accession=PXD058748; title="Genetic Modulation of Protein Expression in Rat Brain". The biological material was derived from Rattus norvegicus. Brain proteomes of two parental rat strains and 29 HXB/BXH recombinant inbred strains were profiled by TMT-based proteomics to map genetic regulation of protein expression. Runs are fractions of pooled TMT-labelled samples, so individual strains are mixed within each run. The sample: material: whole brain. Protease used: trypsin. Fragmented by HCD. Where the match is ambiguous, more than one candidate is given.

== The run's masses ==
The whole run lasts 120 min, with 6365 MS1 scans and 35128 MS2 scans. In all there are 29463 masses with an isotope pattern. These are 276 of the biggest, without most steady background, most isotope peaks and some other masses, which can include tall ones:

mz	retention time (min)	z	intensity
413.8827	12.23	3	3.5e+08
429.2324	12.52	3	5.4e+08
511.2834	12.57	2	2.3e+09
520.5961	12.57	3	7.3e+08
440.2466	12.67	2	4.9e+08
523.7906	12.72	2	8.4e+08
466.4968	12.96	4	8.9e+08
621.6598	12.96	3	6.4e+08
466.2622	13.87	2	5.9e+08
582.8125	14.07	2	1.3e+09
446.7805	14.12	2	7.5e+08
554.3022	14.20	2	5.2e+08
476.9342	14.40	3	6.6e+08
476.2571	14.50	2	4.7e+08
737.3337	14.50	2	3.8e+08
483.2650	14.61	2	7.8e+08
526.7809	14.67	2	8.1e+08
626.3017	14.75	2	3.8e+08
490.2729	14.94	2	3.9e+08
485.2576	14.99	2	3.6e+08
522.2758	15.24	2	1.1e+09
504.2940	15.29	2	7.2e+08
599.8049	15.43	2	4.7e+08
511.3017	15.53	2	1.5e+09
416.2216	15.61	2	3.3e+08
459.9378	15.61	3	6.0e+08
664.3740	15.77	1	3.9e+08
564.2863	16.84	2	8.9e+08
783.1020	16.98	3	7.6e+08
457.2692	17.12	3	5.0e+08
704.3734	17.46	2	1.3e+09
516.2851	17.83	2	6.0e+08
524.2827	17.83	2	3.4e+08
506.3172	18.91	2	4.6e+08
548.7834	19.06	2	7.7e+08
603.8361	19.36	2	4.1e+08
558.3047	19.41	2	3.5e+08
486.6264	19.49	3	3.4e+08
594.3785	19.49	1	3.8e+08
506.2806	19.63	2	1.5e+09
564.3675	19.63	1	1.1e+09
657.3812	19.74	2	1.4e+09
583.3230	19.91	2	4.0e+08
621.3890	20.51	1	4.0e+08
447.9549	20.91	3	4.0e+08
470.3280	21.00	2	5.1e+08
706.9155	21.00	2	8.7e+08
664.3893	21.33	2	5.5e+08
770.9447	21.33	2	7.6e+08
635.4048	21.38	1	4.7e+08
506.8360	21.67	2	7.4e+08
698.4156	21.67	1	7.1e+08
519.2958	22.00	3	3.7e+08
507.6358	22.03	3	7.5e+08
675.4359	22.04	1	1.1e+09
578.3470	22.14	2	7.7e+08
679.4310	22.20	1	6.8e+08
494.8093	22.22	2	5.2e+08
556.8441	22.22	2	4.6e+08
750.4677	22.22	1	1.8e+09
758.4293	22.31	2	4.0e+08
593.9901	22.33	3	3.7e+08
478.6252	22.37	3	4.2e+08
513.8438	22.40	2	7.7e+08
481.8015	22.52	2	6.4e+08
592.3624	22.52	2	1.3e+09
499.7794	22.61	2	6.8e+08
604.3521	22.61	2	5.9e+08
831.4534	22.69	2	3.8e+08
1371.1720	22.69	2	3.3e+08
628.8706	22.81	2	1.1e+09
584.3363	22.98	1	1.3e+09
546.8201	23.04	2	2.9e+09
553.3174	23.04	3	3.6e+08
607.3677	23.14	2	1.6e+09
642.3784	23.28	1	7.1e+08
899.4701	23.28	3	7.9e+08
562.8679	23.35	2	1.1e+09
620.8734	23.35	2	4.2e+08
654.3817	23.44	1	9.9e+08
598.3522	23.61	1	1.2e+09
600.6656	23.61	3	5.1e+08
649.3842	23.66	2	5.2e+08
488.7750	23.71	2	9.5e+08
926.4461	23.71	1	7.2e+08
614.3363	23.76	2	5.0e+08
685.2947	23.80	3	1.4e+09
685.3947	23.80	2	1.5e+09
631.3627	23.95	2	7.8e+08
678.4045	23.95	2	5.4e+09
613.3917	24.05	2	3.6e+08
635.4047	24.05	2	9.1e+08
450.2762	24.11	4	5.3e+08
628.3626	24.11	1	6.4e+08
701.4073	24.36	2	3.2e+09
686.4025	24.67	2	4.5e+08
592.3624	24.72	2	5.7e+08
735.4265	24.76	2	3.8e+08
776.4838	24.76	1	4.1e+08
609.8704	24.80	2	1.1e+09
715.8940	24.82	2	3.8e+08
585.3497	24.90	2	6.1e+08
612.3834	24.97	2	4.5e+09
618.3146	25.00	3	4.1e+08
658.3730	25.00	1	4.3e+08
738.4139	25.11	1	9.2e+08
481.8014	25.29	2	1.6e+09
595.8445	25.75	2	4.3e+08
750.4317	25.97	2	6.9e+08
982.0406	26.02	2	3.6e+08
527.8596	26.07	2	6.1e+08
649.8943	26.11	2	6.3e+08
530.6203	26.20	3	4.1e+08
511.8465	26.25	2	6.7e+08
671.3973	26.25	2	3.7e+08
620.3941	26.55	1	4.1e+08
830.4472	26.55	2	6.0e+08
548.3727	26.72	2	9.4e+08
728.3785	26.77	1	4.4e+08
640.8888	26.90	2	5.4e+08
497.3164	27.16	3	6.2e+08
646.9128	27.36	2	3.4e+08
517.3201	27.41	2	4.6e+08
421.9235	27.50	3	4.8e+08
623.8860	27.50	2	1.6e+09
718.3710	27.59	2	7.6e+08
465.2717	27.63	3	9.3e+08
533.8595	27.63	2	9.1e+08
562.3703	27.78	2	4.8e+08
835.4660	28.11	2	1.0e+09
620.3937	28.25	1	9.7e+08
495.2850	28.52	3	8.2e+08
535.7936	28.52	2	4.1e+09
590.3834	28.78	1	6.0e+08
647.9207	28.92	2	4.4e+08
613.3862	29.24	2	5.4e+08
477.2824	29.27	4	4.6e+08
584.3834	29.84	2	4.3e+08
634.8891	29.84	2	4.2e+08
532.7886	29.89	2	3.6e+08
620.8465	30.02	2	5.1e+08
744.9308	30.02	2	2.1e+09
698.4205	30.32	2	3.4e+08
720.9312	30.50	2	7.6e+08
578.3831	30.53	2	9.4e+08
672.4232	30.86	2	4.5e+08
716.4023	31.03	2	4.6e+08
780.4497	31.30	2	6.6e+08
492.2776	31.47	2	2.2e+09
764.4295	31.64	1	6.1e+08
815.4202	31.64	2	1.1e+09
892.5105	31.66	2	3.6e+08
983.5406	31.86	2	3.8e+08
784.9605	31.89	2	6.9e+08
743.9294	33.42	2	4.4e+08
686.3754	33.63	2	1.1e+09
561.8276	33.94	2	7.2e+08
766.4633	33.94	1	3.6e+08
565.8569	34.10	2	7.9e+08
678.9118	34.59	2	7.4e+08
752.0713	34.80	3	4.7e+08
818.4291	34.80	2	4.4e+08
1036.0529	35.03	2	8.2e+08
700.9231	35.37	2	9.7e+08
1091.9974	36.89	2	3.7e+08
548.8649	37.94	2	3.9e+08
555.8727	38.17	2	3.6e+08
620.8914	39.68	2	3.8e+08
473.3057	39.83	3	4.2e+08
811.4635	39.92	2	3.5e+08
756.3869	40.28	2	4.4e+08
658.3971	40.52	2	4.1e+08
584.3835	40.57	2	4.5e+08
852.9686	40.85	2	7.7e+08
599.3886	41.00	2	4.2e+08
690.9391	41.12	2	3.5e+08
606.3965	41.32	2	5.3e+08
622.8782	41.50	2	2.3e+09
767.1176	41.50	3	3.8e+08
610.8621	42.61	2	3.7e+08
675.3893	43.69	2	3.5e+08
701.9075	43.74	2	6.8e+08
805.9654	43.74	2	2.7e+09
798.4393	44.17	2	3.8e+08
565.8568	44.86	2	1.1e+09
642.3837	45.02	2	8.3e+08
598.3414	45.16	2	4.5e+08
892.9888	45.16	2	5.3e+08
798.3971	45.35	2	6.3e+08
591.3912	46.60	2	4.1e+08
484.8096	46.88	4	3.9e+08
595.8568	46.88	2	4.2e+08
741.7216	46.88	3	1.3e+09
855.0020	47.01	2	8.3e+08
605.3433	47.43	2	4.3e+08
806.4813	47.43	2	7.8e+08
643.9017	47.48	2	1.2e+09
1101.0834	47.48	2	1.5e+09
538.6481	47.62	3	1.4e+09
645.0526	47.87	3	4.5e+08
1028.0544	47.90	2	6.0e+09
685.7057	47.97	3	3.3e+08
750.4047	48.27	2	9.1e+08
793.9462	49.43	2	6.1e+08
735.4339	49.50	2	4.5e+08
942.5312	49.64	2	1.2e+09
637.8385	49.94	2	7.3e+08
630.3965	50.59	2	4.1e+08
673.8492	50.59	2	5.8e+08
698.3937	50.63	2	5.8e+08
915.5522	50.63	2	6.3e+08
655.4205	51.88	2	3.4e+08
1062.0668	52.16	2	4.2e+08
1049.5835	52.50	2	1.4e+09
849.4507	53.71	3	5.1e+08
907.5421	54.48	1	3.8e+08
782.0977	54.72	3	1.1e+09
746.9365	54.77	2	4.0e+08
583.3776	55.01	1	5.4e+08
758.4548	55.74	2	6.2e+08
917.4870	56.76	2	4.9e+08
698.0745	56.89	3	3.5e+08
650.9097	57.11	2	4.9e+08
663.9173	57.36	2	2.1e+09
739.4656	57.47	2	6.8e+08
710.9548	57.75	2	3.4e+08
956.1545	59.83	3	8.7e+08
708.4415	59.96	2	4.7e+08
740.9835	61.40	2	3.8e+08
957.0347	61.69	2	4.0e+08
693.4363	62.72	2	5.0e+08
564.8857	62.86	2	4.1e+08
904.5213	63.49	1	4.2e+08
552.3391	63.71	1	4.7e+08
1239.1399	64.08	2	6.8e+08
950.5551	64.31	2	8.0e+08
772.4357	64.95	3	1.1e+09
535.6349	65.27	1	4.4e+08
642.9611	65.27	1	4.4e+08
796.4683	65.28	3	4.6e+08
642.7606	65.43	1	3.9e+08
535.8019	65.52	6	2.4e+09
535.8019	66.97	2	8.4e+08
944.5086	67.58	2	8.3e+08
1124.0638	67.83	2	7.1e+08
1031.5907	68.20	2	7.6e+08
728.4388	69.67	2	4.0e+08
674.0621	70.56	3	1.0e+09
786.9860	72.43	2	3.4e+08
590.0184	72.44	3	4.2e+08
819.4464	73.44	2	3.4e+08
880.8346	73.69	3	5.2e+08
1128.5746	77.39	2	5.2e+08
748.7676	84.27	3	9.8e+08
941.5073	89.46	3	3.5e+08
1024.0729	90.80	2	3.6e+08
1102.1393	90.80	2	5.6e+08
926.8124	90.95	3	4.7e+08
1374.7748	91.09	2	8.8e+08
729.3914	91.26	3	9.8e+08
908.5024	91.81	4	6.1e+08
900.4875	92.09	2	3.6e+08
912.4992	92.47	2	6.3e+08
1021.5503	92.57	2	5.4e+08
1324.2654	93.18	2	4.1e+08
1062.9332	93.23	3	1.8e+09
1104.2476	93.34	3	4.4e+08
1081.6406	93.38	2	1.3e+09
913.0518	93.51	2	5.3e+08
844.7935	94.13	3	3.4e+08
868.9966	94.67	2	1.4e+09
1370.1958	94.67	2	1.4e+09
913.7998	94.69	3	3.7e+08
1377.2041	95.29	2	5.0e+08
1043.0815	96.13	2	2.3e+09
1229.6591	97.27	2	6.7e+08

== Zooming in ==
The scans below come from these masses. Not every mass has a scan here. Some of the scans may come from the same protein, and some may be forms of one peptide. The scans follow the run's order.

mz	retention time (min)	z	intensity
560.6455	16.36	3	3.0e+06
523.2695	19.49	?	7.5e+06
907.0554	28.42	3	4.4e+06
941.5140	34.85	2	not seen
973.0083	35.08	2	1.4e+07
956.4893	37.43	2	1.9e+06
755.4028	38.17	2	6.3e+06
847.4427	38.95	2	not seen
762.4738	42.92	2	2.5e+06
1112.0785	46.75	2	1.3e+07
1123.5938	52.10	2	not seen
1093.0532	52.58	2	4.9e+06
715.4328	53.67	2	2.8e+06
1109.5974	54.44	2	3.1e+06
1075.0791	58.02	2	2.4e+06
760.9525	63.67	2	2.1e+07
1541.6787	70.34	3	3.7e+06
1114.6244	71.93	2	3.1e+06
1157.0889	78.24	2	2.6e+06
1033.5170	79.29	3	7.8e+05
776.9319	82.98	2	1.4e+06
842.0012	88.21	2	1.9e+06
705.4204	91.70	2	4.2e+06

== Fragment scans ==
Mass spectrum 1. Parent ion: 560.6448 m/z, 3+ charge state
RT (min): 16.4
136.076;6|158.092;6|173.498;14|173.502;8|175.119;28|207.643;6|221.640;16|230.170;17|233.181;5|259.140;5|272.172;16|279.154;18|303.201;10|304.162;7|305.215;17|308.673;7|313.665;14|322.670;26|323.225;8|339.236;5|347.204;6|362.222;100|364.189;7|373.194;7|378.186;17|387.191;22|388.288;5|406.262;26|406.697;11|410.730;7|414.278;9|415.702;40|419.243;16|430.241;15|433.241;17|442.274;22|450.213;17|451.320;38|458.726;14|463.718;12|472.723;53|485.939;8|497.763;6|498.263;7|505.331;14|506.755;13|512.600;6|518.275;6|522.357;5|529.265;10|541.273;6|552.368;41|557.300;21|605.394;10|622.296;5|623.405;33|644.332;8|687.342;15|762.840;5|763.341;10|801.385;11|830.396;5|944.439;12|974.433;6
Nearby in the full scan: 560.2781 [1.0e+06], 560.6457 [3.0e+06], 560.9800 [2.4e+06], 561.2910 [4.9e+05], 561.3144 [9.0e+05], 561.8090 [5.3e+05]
Best candidate: [TMTpro]-HDSEGNLATK[TMTpro]
Match confidence: 0.99
Competing matches: -
Source protein: Raftlin family member 2 (Rftn2, A0ABK0LKZ9)
Fragment assignments: 221.640 b1++, 279.154 b2++, 303.201 y3-H2O++, 305.215 cleaved tag, 313.665 b3-H2O++, 322.670 b3++, 378.186 b4-H2O++, 387.191 b4++, 406.697 b5-H2O++, 414.278 a1, 415.702 b5++, 442.274 b1, 451.320 y1, 463.718 b6-H2O++, 472.723 b6++, 529.265 b7++, 552.368 y2, 557.300 b2, 605.394 y3-H2O, 623.405 y3, 644.332 b3, 830.396 b5, 944.439 b6

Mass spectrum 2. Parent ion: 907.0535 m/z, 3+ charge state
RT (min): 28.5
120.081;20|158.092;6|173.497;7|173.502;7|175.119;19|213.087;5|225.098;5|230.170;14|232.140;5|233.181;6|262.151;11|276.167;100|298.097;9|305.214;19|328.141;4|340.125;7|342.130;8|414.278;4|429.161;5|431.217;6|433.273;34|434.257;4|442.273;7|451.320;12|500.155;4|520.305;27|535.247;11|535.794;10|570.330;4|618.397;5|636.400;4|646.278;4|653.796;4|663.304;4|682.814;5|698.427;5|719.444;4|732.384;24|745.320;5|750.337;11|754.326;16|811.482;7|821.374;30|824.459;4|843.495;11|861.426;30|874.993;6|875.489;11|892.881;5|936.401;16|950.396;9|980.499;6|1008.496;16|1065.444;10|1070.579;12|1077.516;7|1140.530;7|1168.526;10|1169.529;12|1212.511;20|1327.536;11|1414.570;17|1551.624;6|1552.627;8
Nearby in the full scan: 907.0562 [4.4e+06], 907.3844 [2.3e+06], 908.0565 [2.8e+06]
Best candidate: [TMTpro]-QSPDEFC[Carbamidomethyl]HSDFEDASQGSDTR
Match confidence: 0.99
Competing matches: -
Source protein: Potassium channel tetramerization domain containing 16 (Kctd16, A0ABK0M5I7)
Fragment assignments: 120.081 Imm-F, 158.092 y1-NH3, 175.119 y1, 213.087 PD internal, 225.098 HS internal, 276.167 y2, 298.097 C[Carbamidomethyl]H internal, 305.214 cleaved tag, 340.125 HSD internal, 342.130 PDE internal, 429.161 SPDE internal, 433.273 b1, 500.155 C[Carbamidomethyl]HSD internal, 520.305 b2, 535.247 y5, 646.278 y6-NH3, 663.304 y6, 732.384 b4, 745.320 b10-H2O++, 750.337 y7, 754.326 b10++, 821.374 y8, 861.426 b5, 936.401 y9, 980.499 a6, 1008.496 b6, 1065.444 y10, 1140.530 a7, 1168.526 b7, 1169.529 b7 isotope, 1212.511 y11, 1327.536 y12, 1414.570 y13, 1551.624 y14, 1552.627 y14 isotope

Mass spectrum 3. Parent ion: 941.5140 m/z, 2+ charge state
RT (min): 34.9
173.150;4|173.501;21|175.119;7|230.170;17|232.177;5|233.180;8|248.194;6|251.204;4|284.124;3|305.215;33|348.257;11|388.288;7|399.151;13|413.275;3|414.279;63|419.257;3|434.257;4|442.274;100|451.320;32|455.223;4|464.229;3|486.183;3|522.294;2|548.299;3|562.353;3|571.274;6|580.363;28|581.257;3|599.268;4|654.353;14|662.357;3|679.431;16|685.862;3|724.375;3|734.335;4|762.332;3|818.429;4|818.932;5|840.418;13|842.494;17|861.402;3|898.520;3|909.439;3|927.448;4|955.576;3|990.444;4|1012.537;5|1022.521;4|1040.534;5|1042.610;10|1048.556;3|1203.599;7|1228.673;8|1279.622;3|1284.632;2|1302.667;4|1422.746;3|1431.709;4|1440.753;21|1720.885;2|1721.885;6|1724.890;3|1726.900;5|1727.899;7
Best candidate: [TMTpro]-HPDADSLYVEK[TMTpro]
Match confidence: 0.99
Competing matches: -
Source protein: Tyrosine--tRNA ligase, cytoplasmic (Yars1, Q4KM49)
Fragment assignments: 284.124 PDA internal, 305.215 cleaved tag, 399.151 PDAD internal, 414.279 a1, 442.274 b1, 451.320 y1, 455.223 b6-H2O++, 464.229 b6++, 486.183 PDADS internal, 562.353 y2-H2O, 580.363 y2, 599.268 PDADSL internal, 654.353 b3, 679.431 y3, 840.418 b5, 842.494 y4, 909.439 b6-H2O, 927.448 b6, 955.576 y5, 1012.537 a7, 1022.521 b7-H2O, 1040.534 b7, 1042.610 y6, 1203.599 b8, 1228.673 y8, 1302.667 b9, 1422.746 y10-H2O, 1431.709 b10, 1440.753 y10

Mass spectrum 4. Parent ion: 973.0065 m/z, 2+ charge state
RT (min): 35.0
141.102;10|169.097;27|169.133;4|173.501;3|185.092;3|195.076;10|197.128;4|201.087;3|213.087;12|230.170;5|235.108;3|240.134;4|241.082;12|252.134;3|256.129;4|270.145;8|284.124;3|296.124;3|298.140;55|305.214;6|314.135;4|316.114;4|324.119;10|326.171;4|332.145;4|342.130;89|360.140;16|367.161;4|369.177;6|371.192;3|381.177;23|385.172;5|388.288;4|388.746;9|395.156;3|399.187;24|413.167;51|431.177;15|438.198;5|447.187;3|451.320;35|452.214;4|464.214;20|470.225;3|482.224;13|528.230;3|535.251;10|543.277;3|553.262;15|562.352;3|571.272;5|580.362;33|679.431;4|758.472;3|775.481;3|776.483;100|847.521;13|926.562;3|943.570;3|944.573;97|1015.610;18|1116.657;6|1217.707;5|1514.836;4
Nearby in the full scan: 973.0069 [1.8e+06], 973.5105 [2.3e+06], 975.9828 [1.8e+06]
Best candidate: [Acetyl]-SETAPAETTAPAPVEK[TMTpro]
Match confidence: 0.99
Competing matches: -
Source protein: Histone H1.5 (H1-5, D3ZBN0)
Fragment assignments: 141.102 AP-CO internal, 169.097 AP internal, 169.133 PV-CO internal, 197.128 PV internal, 201.087 AE internal, 240.134 APA internal, 241.082 b2-H2O, 252.134 TAP-H2O internal, 270.145 TAP internal, 298.140 PAE internal, 305.214 cleaved tag, 326.171 PVE internal, 332.145 a3, 342.130 b3-H2O, 360.140 b3, 369.177 APAE internal, 371.192 TTAP internal, 399.187 ETAP internal, 413.167 b4-H2O, 431.177 b4, 451.320 y1, 528.230 b5, 562.352 y2-H2O, 571.272 PAETTA internal, 580.362 y2, 679.431 y3, 758.472 y4-H2O, 776.483 y4, 847.521 y5, 926.562 y6-H2O, 944.573 y6, 1015.610 y7, 1116.657 y8, 1217.707 y9, 1514.836 y12

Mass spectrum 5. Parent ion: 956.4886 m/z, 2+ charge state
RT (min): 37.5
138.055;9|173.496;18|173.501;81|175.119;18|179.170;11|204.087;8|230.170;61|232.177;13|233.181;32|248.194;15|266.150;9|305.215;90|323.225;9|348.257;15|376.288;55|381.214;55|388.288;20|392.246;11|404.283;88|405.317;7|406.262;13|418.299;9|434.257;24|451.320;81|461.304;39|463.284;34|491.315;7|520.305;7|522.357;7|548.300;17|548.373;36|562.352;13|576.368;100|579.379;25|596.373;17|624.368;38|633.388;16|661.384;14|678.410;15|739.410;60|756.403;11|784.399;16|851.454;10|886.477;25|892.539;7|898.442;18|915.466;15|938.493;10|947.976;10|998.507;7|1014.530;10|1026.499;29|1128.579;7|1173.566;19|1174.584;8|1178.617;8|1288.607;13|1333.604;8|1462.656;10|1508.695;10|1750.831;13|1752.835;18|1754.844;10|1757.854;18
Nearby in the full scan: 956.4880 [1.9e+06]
Best candidate: [TMTpro]-VGYC[Carbamidomethyl]NQFC[Carbamidomethyl]QK[TMTpro]
Match confidence: 0.99
Competing matches: -
Source protein: Ubiquitin carboxyl-terminal hydrolase 19 (Usp19, Q6J1Y9)
Fragment assignments: 305.215 cleaved tag, 376.288 a1, 404.283 b1, 451.320 y1, 461.304 b2, 562.352 y2-NH3, 579.379 y2, 596.373 a3, 624.368 b3, 739.410 y3, 756.403 a4, 784.399 b4, 886.477 y4, 898.442 b5, 947.976 p-NH3++, 998.507 a6, 1014.530 y5, 1026.499 b6, 1128.579 y6, 1173.566 b7, 1288.607 y7, 1333.604 b8, 1508.695 y9

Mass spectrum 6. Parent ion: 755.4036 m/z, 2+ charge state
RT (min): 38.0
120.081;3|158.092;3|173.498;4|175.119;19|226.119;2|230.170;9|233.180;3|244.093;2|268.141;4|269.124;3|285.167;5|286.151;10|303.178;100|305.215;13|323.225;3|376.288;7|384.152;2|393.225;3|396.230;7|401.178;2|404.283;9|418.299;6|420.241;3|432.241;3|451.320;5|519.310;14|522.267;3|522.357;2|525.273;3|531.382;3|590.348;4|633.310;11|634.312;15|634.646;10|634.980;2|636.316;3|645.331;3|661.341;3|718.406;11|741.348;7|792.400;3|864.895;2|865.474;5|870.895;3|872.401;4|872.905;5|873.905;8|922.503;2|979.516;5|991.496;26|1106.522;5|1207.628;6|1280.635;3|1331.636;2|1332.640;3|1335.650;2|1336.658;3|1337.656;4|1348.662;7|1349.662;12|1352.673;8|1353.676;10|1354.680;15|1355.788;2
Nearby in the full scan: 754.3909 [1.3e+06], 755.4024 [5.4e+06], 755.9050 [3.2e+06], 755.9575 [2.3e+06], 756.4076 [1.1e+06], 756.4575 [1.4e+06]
Best candidate: [TMTpro]-VDAQFGGIDQR
Match confidence: 0.99
Competing matches: -
Source protein: Tyrosine--tRNA ligase, cytoplasmic (Yars1, Q4KM49)
Fragment assignments: 120.081 Imm-F, 158.092 y1-NH3, 175.119 y1, 244.093 DQ internal, 285.167 y2-H2O, 286.151 y2-NH3, 303.178 y2, 305.215 cleaved tag, 376.288 a1, 401.178 y3-NH3, 404.283 b1, 519.310 b2, 590.348 b3, 645.331 y6, 718.406 b4, 792.400 y7, 865.474 b5, 922.503 b6, 979.516 b7, 991.496 y9, 1106.522 y10, 1207.628 b9

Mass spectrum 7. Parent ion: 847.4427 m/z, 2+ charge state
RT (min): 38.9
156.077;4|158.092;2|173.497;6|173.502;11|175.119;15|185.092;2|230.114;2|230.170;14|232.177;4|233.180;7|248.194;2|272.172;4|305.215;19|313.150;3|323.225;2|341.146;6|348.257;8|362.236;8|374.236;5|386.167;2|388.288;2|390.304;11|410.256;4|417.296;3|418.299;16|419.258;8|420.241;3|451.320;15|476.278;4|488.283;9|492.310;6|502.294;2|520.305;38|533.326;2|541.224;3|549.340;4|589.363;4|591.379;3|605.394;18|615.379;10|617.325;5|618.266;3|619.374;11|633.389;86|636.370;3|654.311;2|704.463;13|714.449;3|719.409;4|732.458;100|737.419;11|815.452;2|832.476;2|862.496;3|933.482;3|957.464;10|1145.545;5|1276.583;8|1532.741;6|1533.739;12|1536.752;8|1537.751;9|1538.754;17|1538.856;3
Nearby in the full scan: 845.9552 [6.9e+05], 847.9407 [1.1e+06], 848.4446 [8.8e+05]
Best candidate: [TMTpro]-IMSTPGGEEAIER
Match confidence: 0.99
Competing matches: -
Source protein: Kinesin-like protein KIF1B (Kif1b, O88658)
Fragment assignments: 158.092 y1-NH3, 175.119 y1, 305.215 cleaved tag, 390.304 a1, 418.299 b1, 488.283 y4, 549.340 b2, 617.325 y5, 636.370 b3, 719.409 b4-H2O, 737.419 b4, 957.464 y9, 1145.545 y11, 1276.583 y12

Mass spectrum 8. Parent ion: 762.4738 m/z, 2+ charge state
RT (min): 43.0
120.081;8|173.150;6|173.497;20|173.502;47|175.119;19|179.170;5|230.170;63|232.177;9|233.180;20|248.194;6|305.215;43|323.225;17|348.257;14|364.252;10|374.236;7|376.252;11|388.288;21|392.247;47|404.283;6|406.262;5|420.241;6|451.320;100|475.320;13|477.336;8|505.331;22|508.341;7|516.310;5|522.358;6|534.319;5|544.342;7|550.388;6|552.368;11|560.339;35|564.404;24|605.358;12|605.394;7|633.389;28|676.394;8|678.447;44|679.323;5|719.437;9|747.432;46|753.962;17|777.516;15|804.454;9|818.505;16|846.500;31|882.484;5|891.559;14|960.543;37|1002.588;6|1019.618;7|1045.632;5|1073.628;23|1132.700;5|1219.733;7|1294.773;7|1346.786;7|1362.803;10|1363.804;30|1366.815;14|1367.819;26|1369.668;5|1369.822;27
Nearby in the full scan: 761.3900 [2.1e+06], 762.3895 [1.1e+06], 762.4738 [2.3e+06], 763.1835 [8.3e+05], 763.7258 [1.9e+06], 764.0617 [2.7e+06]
Best candidate: [TMTpro]-VTGGQVNIK[TMTpro]
Match confidence: 0.85
Competing matches: -
Source protein: EF-hand calcium binding domain 3 (Efcab3, A0ABK0L5C7)
Fragment assignments: 305.215 cleaved tag, 404.283 b1, 451.320 y1, 477.336 a2, 505.331 b2, 544.342 b3-H2O, 564.404 y2, 678.447 y3, 719.437 a5, 747.432 b5, 753.962 p-NH3++, 777.516 y4, 818.505 a6, 846.500 b6, 960.543 b7, 1002.588 y7-NH3, 1019.618 y7, 1045.632 a8, 1073.628 b8

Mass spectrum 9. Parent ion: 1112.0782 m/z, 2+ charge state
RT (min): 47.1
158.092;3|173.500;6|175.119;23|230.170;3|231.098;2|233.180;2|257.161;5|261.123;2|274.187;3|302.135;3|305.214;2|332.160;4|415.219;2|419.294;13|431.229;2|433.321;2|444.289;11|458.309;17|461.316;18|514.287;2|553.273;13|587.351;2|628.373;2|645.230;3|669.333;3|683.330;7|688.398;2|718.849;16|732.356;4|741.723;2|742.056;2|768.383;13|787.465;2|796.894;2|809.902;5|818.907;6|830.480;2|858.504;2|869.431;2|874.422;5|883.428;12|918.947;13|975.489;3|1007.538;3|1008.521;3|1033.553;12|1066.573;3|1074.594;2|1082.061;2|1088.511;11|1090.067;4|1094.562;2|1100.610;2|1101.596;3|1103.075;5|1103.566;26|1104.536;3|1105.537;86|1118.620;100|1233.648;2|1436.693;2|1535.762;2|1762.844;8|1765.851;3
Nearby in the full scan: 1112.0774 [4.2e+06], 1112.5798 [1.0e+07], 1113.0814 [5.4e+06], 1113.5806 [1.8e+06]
Best candidate: [TMTpro]-RPSANC[Carbamidomethyl]DPYAVTEAIVR
Match confidence: 0.99
Competing matches: -
Source protein: Glutamine synthetase (Glul, P09606)
Fragment assignments: 158.092 y1-NH3, 175.119 y1, 231.098 TE internal, 257.161 y2-NH3, 261.123 PY internal, 274.187 y2, 302.135 TEA internal, 305.214 cleaved tag, 332.160 PYA internal, 415.219 TEAI internal, 431.229 PYAV internal, 433.321 a1, 458.309 y4, 461.316 b1, 587.351 y5, 628.373 b3-NH3, 645.230 PSANC[Carbamidomethyl]D internal, 683.330 b9++, 688.398 y6, 718.849 b10++, 768.383 b11++, 787.465 y7, 809.902 b12-H2O++, 818.907 b12++, 830.480 b5, 858.504 y8, 874.422 b13-H2O++, 883.428 b13++, 918.947 b14++, 975.489 b15++, 1088.511 b7-NH3, 1100.610 y10-H2O, 1101.596 y10-NH3, 1103.075 p-H2O++, 1103.566 p-NH3++, 1105.537 b7, 1118.620 y10, 1233.648 y11, 1436.693 b10, 1535.762 b11, 1762.844 y16, 1765.851 b13

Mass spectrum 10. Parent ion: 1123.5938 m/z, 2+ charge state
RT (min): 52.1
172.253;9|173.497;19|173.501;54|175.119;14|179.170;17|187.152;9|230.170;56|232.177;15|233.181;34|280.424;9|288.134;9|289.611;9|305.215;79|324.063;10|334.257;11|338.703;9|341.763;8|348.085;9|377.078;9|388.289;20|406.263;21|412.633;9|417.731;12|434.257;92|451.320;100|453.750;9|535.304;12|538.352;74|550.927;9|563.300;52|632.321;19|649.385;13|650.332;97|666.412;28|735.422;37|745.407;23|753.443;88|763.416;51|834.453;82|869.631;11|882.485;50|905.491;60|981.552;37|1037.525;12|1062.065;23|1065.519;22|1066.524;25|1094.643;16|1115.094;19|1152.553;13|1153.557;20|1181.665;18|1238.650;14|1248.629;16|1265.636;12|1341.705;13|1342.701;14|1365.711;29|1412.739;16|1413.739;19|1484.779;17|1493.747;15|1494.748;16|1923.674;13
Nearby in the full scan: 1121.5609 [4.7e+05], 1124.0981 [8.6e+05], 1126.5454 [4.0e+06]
Best candidate: [TMTpro]-EESLAAC[Carbamidomethyl]SLVESQSK[TMTpro]
Match confidence: 0.99
Competing matches: -
Source protein: Immunoglobulin superfamily containing leucine-rich repeat protein 2 (Islr2, M0R4G0)
Fragment assignments: 305.215 cleaved tag, 406.263 a1, 434.257 b1, 451.320 y1, 535.304 a2, 538.352 y2, 563.300 b2, 632.321 b3-H2O, 649.385 y3-NH3, 650.332 b3, 666.412 y3, 735.422 a4, 745.407 b4-H2O, 753.443 y4, 763.416 b4, 834.453 b5, 882.485 y5, 905.491 b6, 981.552 y6, 1037.525 a7, 1065.519 b7, 1066.524 b7 isotope, 1094.643 y7, 1152.553 b8, 1181.665 y8, 1265.636 b9, 1341.705 y9, 1342.701 y9 isotope, 1412.739 y10, 1413.739 y10 isotope, 1493.747 b11, 1494.748 b11 isotope

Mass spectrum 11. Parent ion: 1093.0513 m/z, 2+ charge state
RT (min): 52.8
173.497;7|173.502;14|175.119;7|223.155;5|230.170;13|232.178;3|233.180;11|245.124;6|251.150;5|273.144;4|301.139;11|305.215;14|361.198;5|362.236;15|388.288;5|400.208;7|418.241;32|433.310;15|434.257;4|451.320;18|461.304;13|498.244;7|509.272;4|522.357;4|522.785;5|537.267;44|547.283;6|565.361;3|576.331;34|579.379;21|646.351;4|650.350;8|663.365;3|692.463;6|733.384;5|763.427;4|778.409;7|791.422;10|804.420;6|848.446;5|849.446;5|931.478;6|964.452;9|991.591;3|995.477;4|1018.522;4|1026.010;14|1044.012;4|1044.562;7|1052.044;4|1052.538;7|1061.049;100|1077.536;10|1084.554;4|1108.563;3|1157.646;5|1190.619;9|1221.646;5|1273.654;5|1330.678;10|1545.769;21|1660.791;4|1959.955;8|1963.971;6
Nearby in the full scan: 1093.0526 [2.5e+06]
Best candidate: [TMTpro]-GVDSQGM[Oxidation]LLC[Carbamidomethyl]ASVEGVSR
Match confidence: 0.99
Competing matches: -
Source protein: Tyrosine--tRNA ligase, cytoplasmic (Yars1, Q4KM49)
Fragment assignments: 175.119 y1, 245.124 y2-NH3, 305.215 cleaved tag, 362.236 b1, 418.241 y4, 433.310 a2, 461.304 b2, 547.283 y5, 576.331 b3, 646.351 y6, 663.365 b4, 733.384 y7, 763.427 a5, 791.422 b5, 804.420 y8, 848.446 b6, 931.478 b7-CH4SO, 964.452 y9, 995.477 b7, 1044.562 b8-CH4SO, 1061.049 p-CH4SO++, 1077.536 y10, 1108.563 b8, 1157.646 b9-CH4SO, 1190.619 y11, 1221.646 b9, 1273.654 y12-CH4SO, 1330.678 y13-CH4SO, 1545.769 y15-CH4SO, 1660.791 y16-CH4SO

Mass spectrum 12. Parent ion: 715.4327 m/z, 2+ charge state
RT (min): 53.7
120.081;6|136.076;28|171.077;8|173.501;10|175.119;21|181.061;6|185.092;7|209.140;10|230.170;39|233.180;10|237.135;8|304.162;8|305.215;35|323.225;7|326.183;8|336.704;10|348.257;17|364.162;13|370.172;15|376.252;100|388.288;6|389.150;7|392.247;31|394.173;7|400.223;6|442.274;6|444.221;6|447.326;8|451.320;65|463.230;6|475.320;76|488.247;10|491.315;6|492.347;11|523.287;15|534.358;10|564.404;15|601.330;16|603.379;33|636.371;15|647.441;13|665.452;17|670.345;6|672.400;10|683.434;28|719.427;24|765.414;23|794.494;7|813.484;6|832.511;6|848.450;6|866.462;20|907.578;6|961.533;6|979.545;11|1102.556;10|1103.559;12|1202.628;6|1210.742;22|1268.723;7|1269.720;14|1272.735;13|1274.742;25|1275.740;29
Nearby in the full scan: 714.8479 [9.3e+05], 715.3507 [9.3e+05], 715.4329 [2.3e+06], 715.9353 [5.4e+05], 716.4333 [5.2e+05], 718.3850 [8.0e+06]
Best candidate: [TMTpro]-SMLETIK[TMTpro]
Match confidence: 0.99
Competing matches: -
Source protein: Glutamate receptor ionotropic, delta-2 (Grid2, Q63226)
Fragment assignments: 305.215 cleaved tag, 392.247 b1, 451.320 y1, 523.287 b2, 564.404 y2, 636.371 b3, 647.441 y3-H2O, 665.452 y3, 765.414 b4, 794.494 y4, 848.450 b5-H2O, 866.462 b5, 907.578 y5, 961.533 b6-H2O, 979.545 b6

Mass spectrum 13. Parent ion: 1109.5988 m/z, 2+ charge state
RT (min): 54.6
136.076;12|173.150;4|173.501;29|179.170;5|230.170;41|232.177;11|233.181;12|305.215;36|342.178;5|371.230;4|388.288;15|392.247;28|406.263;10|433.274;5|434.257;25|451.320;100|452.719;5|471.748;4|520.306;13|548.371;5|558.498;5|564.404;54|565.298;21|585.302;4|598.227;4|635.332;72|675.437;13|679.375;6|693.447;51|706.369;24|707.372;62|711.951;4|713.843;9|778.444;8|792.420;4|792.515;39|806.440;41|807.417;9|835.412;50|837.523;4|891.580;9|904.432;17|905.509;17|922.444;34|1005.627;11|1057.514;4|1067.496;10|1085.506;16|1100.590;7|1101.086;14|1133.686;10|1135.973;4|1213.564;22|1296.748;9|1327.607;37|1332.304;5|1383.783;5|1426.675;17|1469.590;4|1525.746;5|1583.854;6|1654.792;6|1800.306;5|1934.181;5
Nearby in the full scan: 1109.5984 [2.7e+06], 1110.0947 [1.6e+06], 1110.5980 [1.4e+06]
Best candidate: [TMTpro]-SQDAESYQNVVELK[TMTpro]
Match confidence: 0.99
Competing matches: -
Source protein: Paternally-expressed gene 3 protein (Peg3, A0A8I5Y6D0)
Fragment assignments: 136.076 Imm-Y, 305.215 cleaved tag, 342.178 QNV internal, 392.247 b1, 451.320 y1, 520.306 b2, 564.404 y2, 635.332 b3, 675.437 y3-H2O, 693.447 y3, 706.369 b4, 792.515 y4, 807.417 a5, 835.412 b5, 891.580 y5, 904.432 b6-H2O, 922.444 b6, 1005.627 y6, 1057.514 a7, 1067.496 b7-H2O, 1085.506 b7, 1100.590 p-H2O++, 1101.086 p-NH3++, 1133.686 y7, 1213.564 b8, 1296.748 y8, 1327.607 b9, 1383.783 y9, 1426.675 b10, 1525.746 b11, 1583.854 y11, 1654.792 b12

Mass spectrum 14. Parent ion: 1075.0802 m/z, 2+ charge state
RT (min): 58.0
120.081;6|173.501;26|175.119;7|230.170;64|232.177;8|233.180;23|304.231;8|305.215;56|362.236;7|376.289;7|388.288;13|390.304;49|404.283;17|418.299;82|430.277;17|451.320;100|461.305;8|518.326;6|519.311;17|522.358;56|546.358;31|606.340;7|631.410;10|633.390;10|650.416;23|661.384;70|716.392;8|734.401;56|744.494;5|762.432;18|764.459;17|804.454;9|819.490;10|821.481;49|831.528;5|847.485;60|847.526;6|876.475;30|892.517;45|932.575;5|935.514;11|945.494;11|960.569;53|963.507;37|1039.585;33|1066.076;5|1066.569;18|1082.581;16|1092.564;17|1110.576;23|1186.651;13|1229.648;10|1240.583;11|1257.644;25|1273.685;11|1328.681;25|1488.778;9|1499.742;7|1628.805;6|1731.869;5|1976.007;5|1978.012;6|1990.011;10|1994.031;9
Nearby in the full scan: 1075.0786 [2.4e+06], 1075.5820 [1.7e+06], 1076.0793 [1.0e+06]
Best candidate: [TMTpro]-LQDTNSFFAGNQAK[TMTpro]
Match confidence: 0.99
Competing matches: -
Source protein: Calcium/calmodulin-dependent protein kinase II inhibitor 2 (Camk2n2, Q9Z2N6)
Fragment assignments: 120.081 Imm-F, 305.215 cleaved tag, 390.304 a1, 418.299 b1, 451.320 y1, 522.358 y2, 546.358 b2, 633.390 a3, 650.416 y3, 661.384 b3, 762.432 b4, 764.459 y4, 804.454 y5-NH3, 821.481 y5, 876.475 b5, 892.517 y6, 935.514 a6, 945.494 b6-H2O, 963.507 b6, 1039.585 y7, 1066.076 p-H2O++, 1066.569 p-NH3++, 1082.581 a7, 1092.564 b7-H2O, 1110.576 b7, 1186.651 y8, 1229.648 a8, 1257.644 b8, 1273.685 y9, 1328.681 b9, 1488.778 y11, 1499.742 b11, 1731.869 y13

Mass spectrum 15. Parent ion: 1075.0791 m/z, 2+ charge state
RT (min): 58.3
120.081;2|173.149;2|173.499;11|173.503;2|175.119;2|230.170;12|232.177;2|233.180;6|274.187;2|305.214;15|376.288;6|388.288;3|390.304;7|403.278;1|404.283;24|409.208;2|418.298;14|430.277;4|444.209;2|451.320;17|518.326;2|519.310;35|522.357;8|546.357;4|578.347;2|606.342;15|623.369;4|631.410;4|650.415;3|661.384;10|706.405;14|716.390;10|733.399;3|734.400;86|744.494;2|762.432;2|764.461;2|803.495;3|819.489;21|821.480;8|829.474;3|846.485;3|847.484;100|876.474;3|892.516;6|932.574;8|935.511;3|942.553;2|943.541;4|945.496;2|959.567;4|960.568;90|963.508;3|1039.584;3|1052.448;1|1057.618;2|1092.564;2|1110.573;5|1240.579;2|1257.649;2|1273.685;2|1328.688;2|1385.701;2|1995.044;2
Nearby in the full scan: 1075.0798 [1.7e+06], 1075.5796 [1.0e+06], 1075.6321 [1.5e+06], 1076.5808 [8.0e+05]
The same precursor as scan 14 and at about the same time. The peaks in common include that scan's y1, y2, y3, y4, y5, y6, y7 and y9.
Best candidate: [TMTpro]-LQDTNSFFAGNQAK[TMTpro]
Match confidence: 0.99
Competing matches: -
Source protein: Calcium/calmodulin-dependent protein kinase II inhibitor 2 (Camk2n2, Q9Z2N6)
Fragment assignments: 120.081 Imm-F, 305.214 cleaved tag, 390.304 a1, 418.298 b1, 451.320 y1, 522.357 y2, 546.357 b2, 650.415 y3, 661.384 b3, 762.432 b4, 764.461 y4, 821.480 y5, 876.474 b5, 892.516 y6, 935.511 a6, 945.496 b6-H2O, 963.508 b6, 1039.584 y7, 1092.564 b7-H2O, 1110.573 b7, 1257.649 b8, 1273.685 y9, 1328.688 b9, 1385.701 b10

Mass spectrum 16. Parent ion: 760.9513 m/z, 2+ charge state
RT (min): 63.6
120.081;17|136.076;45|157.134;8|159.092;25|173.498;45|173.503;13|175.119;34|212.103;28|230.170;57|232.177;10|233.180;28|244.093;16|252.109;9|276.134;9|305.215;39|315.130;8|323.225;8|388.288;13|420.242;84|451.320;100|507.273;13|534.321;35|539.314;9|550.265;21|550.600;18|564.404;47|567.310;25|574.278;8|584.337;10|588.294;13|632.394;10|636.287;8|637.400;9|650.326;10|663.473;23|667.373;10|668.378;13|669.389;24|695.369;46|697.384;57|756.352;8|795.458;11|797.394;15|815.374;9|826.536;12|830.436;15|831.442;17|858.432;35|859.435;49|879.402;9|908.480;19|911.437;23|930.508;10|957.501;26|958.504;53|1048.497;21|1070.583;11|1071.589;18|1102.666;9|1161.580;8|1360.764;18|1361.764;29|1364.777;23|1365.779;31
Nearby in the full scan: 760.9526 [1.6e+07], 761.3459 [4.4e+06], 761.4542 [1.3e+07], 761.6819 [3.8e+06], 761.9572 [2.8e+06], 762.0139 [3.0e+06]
Best candidate: [TMTpro]-DFQYVLK[TMTpro]
Match confidence: 0.99
Competing matches: -
Source protein: Noelin-3 (Olfm3, P63057)
Fragment assignments: 120.081 Imm-F, 136.076 Imm-Y, 305.215 cleaved tag, 420.242 b1, 451.320 y1, 539.314 a2, 564.404 y2, 567.310 b2, 663.473 y3, 667.373 a3, 695.369 b3, 826.536 y4, 830.436 a4, 858.432 b4, 957.501 b5, 1070.583 b6
Probable co-eluting peptide: [TMTpro]-TAGYPNVNIHNFTTSWR [z=3] - 175.119 y1, 534.321 b3, 650.326 y5, 697.384 b4, 797.394 y6, 908.480 b6, 911.437 y7, 1048.497 y8, 1161.580 y9

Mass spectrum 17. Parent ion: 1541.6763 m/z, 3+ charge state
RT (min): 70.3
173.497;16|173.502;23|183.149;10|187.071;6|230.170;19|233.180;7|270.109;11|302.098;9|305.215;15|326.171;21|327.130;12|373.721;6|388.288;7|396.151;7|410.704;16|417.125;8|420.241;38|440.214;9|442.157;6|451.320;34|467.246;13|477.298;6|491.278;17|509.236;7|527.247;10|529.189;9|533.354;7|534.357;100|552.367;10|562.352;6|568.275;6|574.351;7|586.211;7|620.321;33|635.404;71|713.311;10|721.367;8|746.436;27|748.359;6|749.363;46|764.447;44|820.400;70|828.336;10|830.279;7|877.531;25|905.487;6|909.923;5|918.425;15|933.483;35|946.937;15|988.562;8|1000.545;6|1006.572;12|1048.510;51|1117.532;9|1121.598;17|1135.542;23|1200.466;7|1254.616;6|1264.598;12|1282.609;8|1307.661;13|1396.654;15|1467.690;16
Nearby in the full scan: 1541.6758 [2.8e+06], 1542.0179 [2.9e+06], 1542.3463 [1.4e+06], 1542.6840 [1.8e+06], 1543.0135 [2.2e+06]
Best candidate: [TMTpro]-DAEEALDSFGGAPLDNSADDADADGPGDSGDGEDELEM[Oxidation]TK[TMTpro]
Match confidence: 0.90
Competing matches: -
Source protein: Voltage-gated potassium channel KCNC1 (Kcnc1, P25122)
Fragment assignments: 187.071 AD internal, 270.109 DGP internal, 302.098 ADD internal, 305.215 cleaved tag, 326.171 PLD internal, 327.130 DGPG internal, 417.125 DDAD internal, 420.241 b1, 440.214 PLDN internal, 451.320 y1, 491.278 b2, 527.247 PLDNS internal, 529.189 PGDSGD internal, 534.357 y2-H2O, 552.367 y2, 620.321 b3, 635.404 y3-CH4SO, 721.367 a4, 749.363 b4, 764.447 y4-CH4SO, 820.400 b5, 877.531 y5-CH4SO, 905.487 a6, 933.483 b6, 1006.572 y6-CH4SO, 1048.510 b7, 1117.532 b8-H2O, 1121.598 y7-CH4SO, 1135.542 b8, 1254.616 a9, 1264.598 b9-H2O, 1282.609 b9, 1307.661 y9-CH4SO, 1396.654 b11, 1467.690 b12

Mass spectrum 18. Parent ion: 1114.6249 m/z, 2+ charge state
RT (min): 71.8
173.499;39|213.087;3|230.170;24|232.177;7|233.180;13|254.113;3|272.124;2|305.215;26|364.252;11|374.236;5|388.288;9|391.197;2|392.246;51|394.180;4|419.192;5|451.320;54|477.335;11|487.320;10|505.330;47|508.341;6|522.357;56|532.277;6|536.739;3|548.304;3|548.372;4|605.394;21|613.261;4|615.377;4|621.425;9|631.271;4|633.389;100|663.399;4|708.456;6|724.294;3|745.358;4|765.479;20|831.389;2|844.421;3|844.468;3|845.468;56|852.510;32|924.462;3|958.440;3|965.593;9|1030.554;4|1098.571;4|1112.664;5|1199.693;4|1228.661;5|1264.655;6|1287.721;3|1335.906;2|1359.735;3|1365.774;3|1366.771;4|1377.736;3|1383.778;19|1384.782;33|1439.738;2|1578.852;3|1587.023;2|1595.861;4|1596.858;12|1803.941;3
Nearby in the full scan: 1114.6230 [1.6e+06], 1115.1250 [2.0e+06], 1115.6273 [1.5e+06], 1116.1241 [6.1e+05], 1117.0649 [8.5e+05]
Best candidate: [TMTpro]-SLQPDPSSFISGSVAK[TMTpro]
Match confidence: 0.99
Competing matches: -
Source protein: Similar to RalBP1 associated Eps domain containing protein 2 (RalBP1-interacting protein 2) (Predicted) (Reps2, A6K2P2)
Fragment assignments: 213.087 PD internal, 254.113 PSS-H2O internal, 272.124 PSS internal, 305.215 cleaved tag, 364.252 a1, 392.246 b1, 419.192 PSSF internal, 451.320 y1, 477.335 a2, 487.320 b2-H2O, 505.330 b2, 522.357 y2, 532.277 PSSFI internal, 605.394 a3, 615.377 b3-H2O, 621.425 y3, 631.271 PDPSSF internal, 633.389 b3, 708.456 y4, 765.479 y5, 845.468 b5, 852.510 y6, 965.593 y7, 1098.571 b8-H2O, 1112.664 y8, 1199.693 y9, 1365.774 y11-H2O, 1366.771 y11-H2O isotope, 1383.778 y11, 1595.861 y13

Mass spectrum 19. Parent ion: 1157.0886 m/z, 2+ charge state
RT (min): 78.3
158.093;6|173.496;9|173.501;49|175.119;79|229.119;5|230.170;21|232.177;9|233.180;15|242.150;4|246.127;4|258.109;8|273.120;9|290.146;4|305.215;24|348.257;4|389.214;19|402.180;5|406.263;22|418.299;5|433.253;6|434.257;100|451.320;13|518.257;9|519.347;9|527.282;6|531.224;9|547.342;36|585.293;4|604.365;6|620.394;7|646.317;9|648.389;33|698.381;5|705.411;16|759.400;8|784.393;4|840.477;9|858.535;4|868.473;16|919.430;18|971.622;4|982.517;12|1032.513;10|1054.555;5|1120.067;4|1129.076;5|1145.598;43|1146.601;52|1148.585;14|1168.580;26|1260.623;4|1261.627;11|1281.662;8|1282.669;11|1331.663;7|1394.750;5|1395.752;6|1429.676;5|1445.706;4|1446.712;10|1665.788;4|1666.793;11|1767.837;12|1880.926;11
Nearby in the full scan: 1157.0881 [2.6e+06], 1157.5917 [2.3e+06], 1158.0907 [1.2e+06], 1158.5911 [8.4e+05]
Best candidate: [TMTpro]-ELTGYNADLIC[Carbamidomethyl]LQEVDR
Match confidence: 0.99
Competing matches: -
Source protein: 2',5'-phosphodiesterase 12 (Pde12, Q6AXQ5)
Fragment assignments: 158.093 y1-NH3, 175.119 y1, 229.119 DL internal, 242.150 LQ internal, 258.109 QE internal, 273.120 y2-NH3, 290.146 y2, 305.215 cleaved tag, 389.214 y3, 402.180 C[Carbamidomethyl]LQ internal, 406.263 a1, 434.257 b1, 518.257 y4, 519.347 a2, 531.224 C[Carbamidomethyl]LQE internal, 547.342 b2, 620.394 a3, 646.317 y5, 648.389 b3, 705.411 b4, 759.400 y6, 840.477 a5, 868.473 b5, 919.430 y7, 982.517 b6, 1032.513 y8, 1145.598 y9, 1146.601 y9 isotope, 1148.585 p-NH3++, 1168.580 b8, 1260.623 y10, 1281.662 b9, 1282.669 b9 isotope, 1331.663 y11, 1394.750 b10, 1395.752 b10 isotope, 1445.706 y12, 1665.788 y14

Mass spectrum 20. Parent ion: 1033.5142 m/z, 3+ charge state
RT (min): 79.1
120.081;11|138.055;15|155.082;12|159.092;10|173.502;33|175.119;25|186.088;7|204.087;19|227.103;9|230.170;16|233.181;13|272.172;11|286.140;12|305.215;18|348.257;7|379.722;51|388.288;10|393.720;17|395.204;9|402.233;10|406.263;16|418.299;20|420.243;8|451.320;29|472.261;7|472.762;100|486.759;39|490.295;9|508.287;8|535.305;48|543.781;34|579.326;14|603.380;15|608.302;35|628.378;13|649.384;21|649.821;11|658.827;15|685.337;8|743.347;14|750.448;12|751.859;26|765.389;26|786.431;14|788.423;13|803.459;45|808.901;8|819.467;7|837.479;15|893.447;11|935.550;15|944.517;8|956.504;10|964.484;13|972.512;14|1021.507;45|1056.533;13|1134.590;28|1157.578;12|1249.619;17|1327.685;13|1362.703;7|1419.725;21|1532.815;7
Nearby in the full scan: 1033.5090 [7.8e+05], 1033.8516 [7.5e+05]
Best candidate: [TMTpro]-TEPM[Oxidation]AWNETADLGLDIGAQGEALGYR
Match confidence: 0.90
Competing matches: -
Source protein: Catenin beta-1 (Ctnnb1, Q9WU82)
Fragment assignments: 159.092 Imm-W, 175.119 y1, 286.140 DLG internal, 305.215 cleaved tag, 395.204 y3, 406.263 b1, 508.287 y4, 535.305 b2, 579.326 y5, 765.389 y7, 786.431 b5-CH4SO, 893.447 y8, 964.484 y9, 972.512 b6-CH4SO, 1021.507 y10, 1134.590 y11, 1249.619 y12, 1362.703 y13, 1419.725 y14, 1532.815 y15

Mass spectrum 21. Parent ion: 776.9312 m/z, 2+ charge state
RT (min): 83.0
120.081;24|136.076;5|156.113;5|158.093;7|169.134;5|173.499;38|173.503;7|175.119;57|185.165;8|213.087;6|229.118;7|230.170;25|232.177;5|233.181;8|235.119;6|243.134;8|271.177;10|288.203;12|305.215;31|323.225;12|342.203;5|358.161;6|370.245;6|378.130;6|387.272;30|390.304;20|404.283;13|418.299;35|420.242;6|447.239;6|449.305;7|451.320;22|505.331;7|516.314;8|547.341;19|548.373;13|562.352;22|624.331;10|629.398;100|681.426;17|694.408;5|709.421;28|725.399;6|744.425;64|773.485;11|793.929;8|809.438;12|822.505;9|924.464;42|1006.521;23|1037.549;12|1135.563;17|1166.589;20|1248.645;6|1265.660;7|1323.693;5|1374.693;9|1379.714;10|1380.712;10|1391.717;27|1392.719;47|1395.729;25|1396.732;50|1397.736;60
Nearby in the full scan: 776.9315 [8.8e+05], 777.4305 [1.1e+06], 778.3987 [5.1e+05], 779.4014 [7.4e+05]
Best candidate: [TMTpro]-IEFDDLEVIR
Match confidence: 0.99
Competing matches: -
Source protein: Cytoplasmic dynein 2 heavy chain 1 (Dync2h1, Q9JJ79)
Fragment assignments: 120.081 Imm-F, 158.093 y1-NH3, 175.119 y1, 229.118 DL internal, 243.134 LE internal, 271.177 y2-NH3, 288.203 y2, 305.215 cleaved tag, 342.203 LEV internal, 358.161 DLE internal, 370.245 y3-NH3, 378.130 FDD internal, 387.272 y3, 390.304 a1, 418.299 b1, 516.314 y4, 547.341 b2, 629.398 y5, 694.408 b3, 744.425 y6, 809.438 b4, 924.464 b5, 1006.521 y8, 1037.549 b6, 1135.563 y9, 1166.589 b7, 1265.660 b8

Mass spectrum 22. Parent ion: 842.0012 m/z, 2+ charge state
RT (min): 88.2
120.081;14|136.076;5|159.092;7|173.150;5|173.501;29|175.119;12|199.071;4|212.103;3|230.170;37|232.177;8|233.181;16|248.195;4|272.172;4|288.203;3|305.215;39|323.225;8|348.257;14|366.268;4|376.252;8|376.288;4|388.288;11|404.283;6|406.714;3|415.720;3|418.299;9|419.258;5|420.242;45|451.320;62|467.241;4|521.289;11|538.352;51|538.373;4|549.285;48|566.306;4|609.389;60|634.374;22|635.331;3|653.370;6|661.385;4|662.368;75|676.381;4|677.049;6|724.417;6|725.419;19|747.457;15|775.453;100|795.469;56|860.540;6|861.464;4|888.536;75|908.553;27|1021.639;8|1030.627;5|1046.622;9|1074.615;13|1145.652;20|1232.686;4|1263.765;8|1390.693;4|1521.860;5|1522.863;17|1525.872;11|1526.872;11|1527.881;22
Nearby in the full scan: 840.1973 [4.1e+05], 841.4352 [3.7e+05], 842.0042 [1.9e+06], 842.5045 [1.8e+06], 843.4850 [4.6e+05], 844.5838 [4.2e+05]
Best candidate: [TMTpro]-DELLLWASK[TMTpro]
Match confidence: 0.99
Competing matches: -
Source protein: Basement membrane-specific heparan sulfate proteoglycan core protein (Lama1, D4A409)
Fragment assignments: 159.092 Imm-W, 305.215 cleaved tag, 420.242 b1, 451.320 y1, 521.289 a2, 538.352 y2, 549.285 b2, 609.389 y3, 634.374 a3, 662.368 b3, 747.457 a4, 775.453 b4, 795.469 y4, 860.540 a5, 888.536 b5, 908.553 y5, 1021.639 y6, 1046.622 a6, 1074.615 b6, 1145.652 b7, 1232.686 b8, 1263.765 y8

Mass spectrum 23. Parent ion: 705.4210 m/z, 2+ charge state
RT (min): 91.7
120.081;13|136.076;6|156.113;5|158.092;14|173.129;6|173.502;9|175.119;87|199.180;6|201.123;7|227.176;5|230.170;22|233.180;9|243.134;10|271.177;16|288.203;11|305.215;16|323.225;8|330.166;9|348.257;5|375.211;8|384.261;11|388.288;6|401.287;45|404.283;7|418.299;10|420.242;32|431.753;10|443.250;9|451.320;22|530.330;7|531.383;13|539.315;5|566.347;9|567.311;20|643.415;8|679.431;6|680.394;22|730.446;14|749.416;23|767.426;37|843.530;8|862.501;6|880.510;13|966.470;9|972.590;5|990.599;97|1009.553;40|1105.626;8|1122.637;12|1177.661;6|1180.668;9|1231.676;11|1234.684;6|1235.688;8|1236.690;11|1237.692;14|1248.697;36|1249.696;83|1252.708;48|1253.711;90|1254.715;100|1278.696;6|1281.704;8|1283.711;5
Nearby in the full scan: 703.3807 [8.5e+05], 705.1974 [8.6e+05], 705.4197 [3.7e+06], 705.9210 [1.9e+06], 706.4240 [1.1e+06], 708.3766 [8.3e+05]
Best candidate: [TMTpro]-DFLSIELLR
Match confidence: 0.99
Competing matches: -
Source protein: Basement membrane-specific heparan sulfate proteoglycan core protein (Lama1, D4A409)
Fragment assignments: 120.081 Imm-F, 158.092 y1-NH3, 173.129 LS-CO internal, 175.119 y1, 199.180 LL-CO internal, 201.123 LS internal, 227.176 LL internal, 243.134 IE internal, 271.177 y2-NH3, 288.203 y2, 305.215 cleaved tag, 330.166 SIE internal, 384.261 y3-NH3, 401.287 y3, 420.242 b1, 443.250 LSIE internal, 530.330 y4, 539.315 a2, 567.311 b2, 643.415 y5, 680.394 b3, 730.446 y6, 749.416 b4-H2O, 767.426 b4, 843.530 y7, 862.501 b5-H2O, 880.510 b5, 972.590 y8-H2O, 990.599 y8, 1009.553 b6, 1122.637 b7

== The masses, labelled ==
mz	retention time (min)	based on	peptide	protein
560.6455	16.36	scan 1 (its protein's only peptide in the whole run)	[TMTpro]-HDSEGNLATK[TMTpro]	Rftn2 (rests on one peptide)
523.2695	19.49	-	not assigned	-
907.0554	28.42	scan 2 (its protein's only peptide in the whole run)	[TMTpro]-QSPDEFC[Carbamidomethyl]HSDFEDASQGSDTR	Kctd16 (rests on one peptide)
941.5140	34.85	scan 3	[TMTpro]-HPDADSLYVEK[TMTpro]	Yars1
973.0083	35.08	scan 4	[Acetyl]-SETAPAETTAPAPVEK[TMTpro]	H1-5
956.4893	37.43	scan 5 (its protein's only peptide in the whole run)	[TMTpro]-VGYC[Carbamidomethyl]NQFC[Carbamidomethyl]QK[TMTpro]	Usp19 (rests on one peptide)
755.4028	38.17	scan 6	[TMTpro]-VDAQFGGIDQR	Yars1
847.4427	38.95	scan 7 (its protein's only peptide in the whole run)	[TMTpro]-IMSTPGGEEAIER	Kif1b (rests on one peptide)
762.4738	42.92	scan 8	[TMTpro]-VTGGQVNIK[TMTpro]	Efcab3
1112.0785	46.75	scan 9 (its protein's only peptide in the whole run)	[TMTpro]-RPSANC[Carbamidomethyl]DPYAVTEAIVR	Glul (rests on one peptide)
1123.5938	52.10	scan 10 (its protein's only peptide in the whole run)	[TMTpro]-EESLAAC[Carbamidomethyl]SLVESQSK[TMTpro]	Islr2 (rests on one peptide)
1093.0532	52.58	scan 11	[TMTpro]-GVDSQGM[Oxidation]LLC[Carbamidomethyl]ASVEGVSR	Yars1
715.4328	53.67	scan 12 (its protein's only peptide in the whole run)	[TMTpro]-SMLETIK[TMTpro]	Grid2 (rests on one peptide)
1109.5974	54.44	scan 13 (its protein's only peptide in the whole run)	[TMTpro]-SQDAESYQNVVELK[TMTpro]	Peg3 (rests on one peptide)
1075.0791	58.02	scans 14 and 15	[TMTpro]-LQDTNSFFAGNQAK[TMTpro]	Camk2n2
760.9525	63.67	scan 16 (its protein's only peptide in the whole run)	[TMTpro]-DFQYVLK[TMTpro]	Olfm3 (rests on one peptide)
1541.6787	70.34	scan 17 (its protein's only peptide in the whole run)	[TMTpro]-DAEEALDSFGGAPLDNSADDADADGPGDSGDGEDELEM[Oxidation]TK[TMTpro]	Kcnc1 (rests on one peptide)
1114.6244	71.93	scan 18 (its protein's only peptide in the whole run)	[TMTpro]-SLQPDPSSFISGSVAK[TMTpro]	Reps2 (rests on one peptide)
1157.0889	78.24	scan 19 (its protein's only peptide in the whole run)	[TMTpro]-ELTGYNADLIC[Carbamidomethyl]LQEVDR	Pde12 (rests on one peptide)
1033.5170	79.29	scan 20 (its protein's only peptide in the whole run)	[TMTpro]-TEPM[Oxidation]AWNETADLGLDIGAQGEALGYR	Ctnnb1 (rests on one peptide)
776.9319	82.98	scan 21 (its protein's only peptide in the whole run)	[TMTpro]-IEFDDLEVIR	Dync2h1 (rests on one peptide)
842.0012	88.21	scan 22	[TMTpro]-DELLLWASK[TMTpro]	Lama1
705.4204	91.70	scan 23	[TMTpro]-DFLSIELLR	Lama1

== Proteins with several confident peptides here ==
- Scans 3, 6 and 11: 3 peptides of Tyrosine--tRNA ligase, cytoplasmic (Yars1, Q4KM49). These scans cover residues 179-189, 381-391 and 433-450 of its 528 residues.
- Scans 22 and 23: 2 peptides of Basement membrane-specific heparan sulfate proteoglycan core protein (Lama1, D4A409). These scans cover residues 1846-1854 and 2359-2367 of its 3083 residues.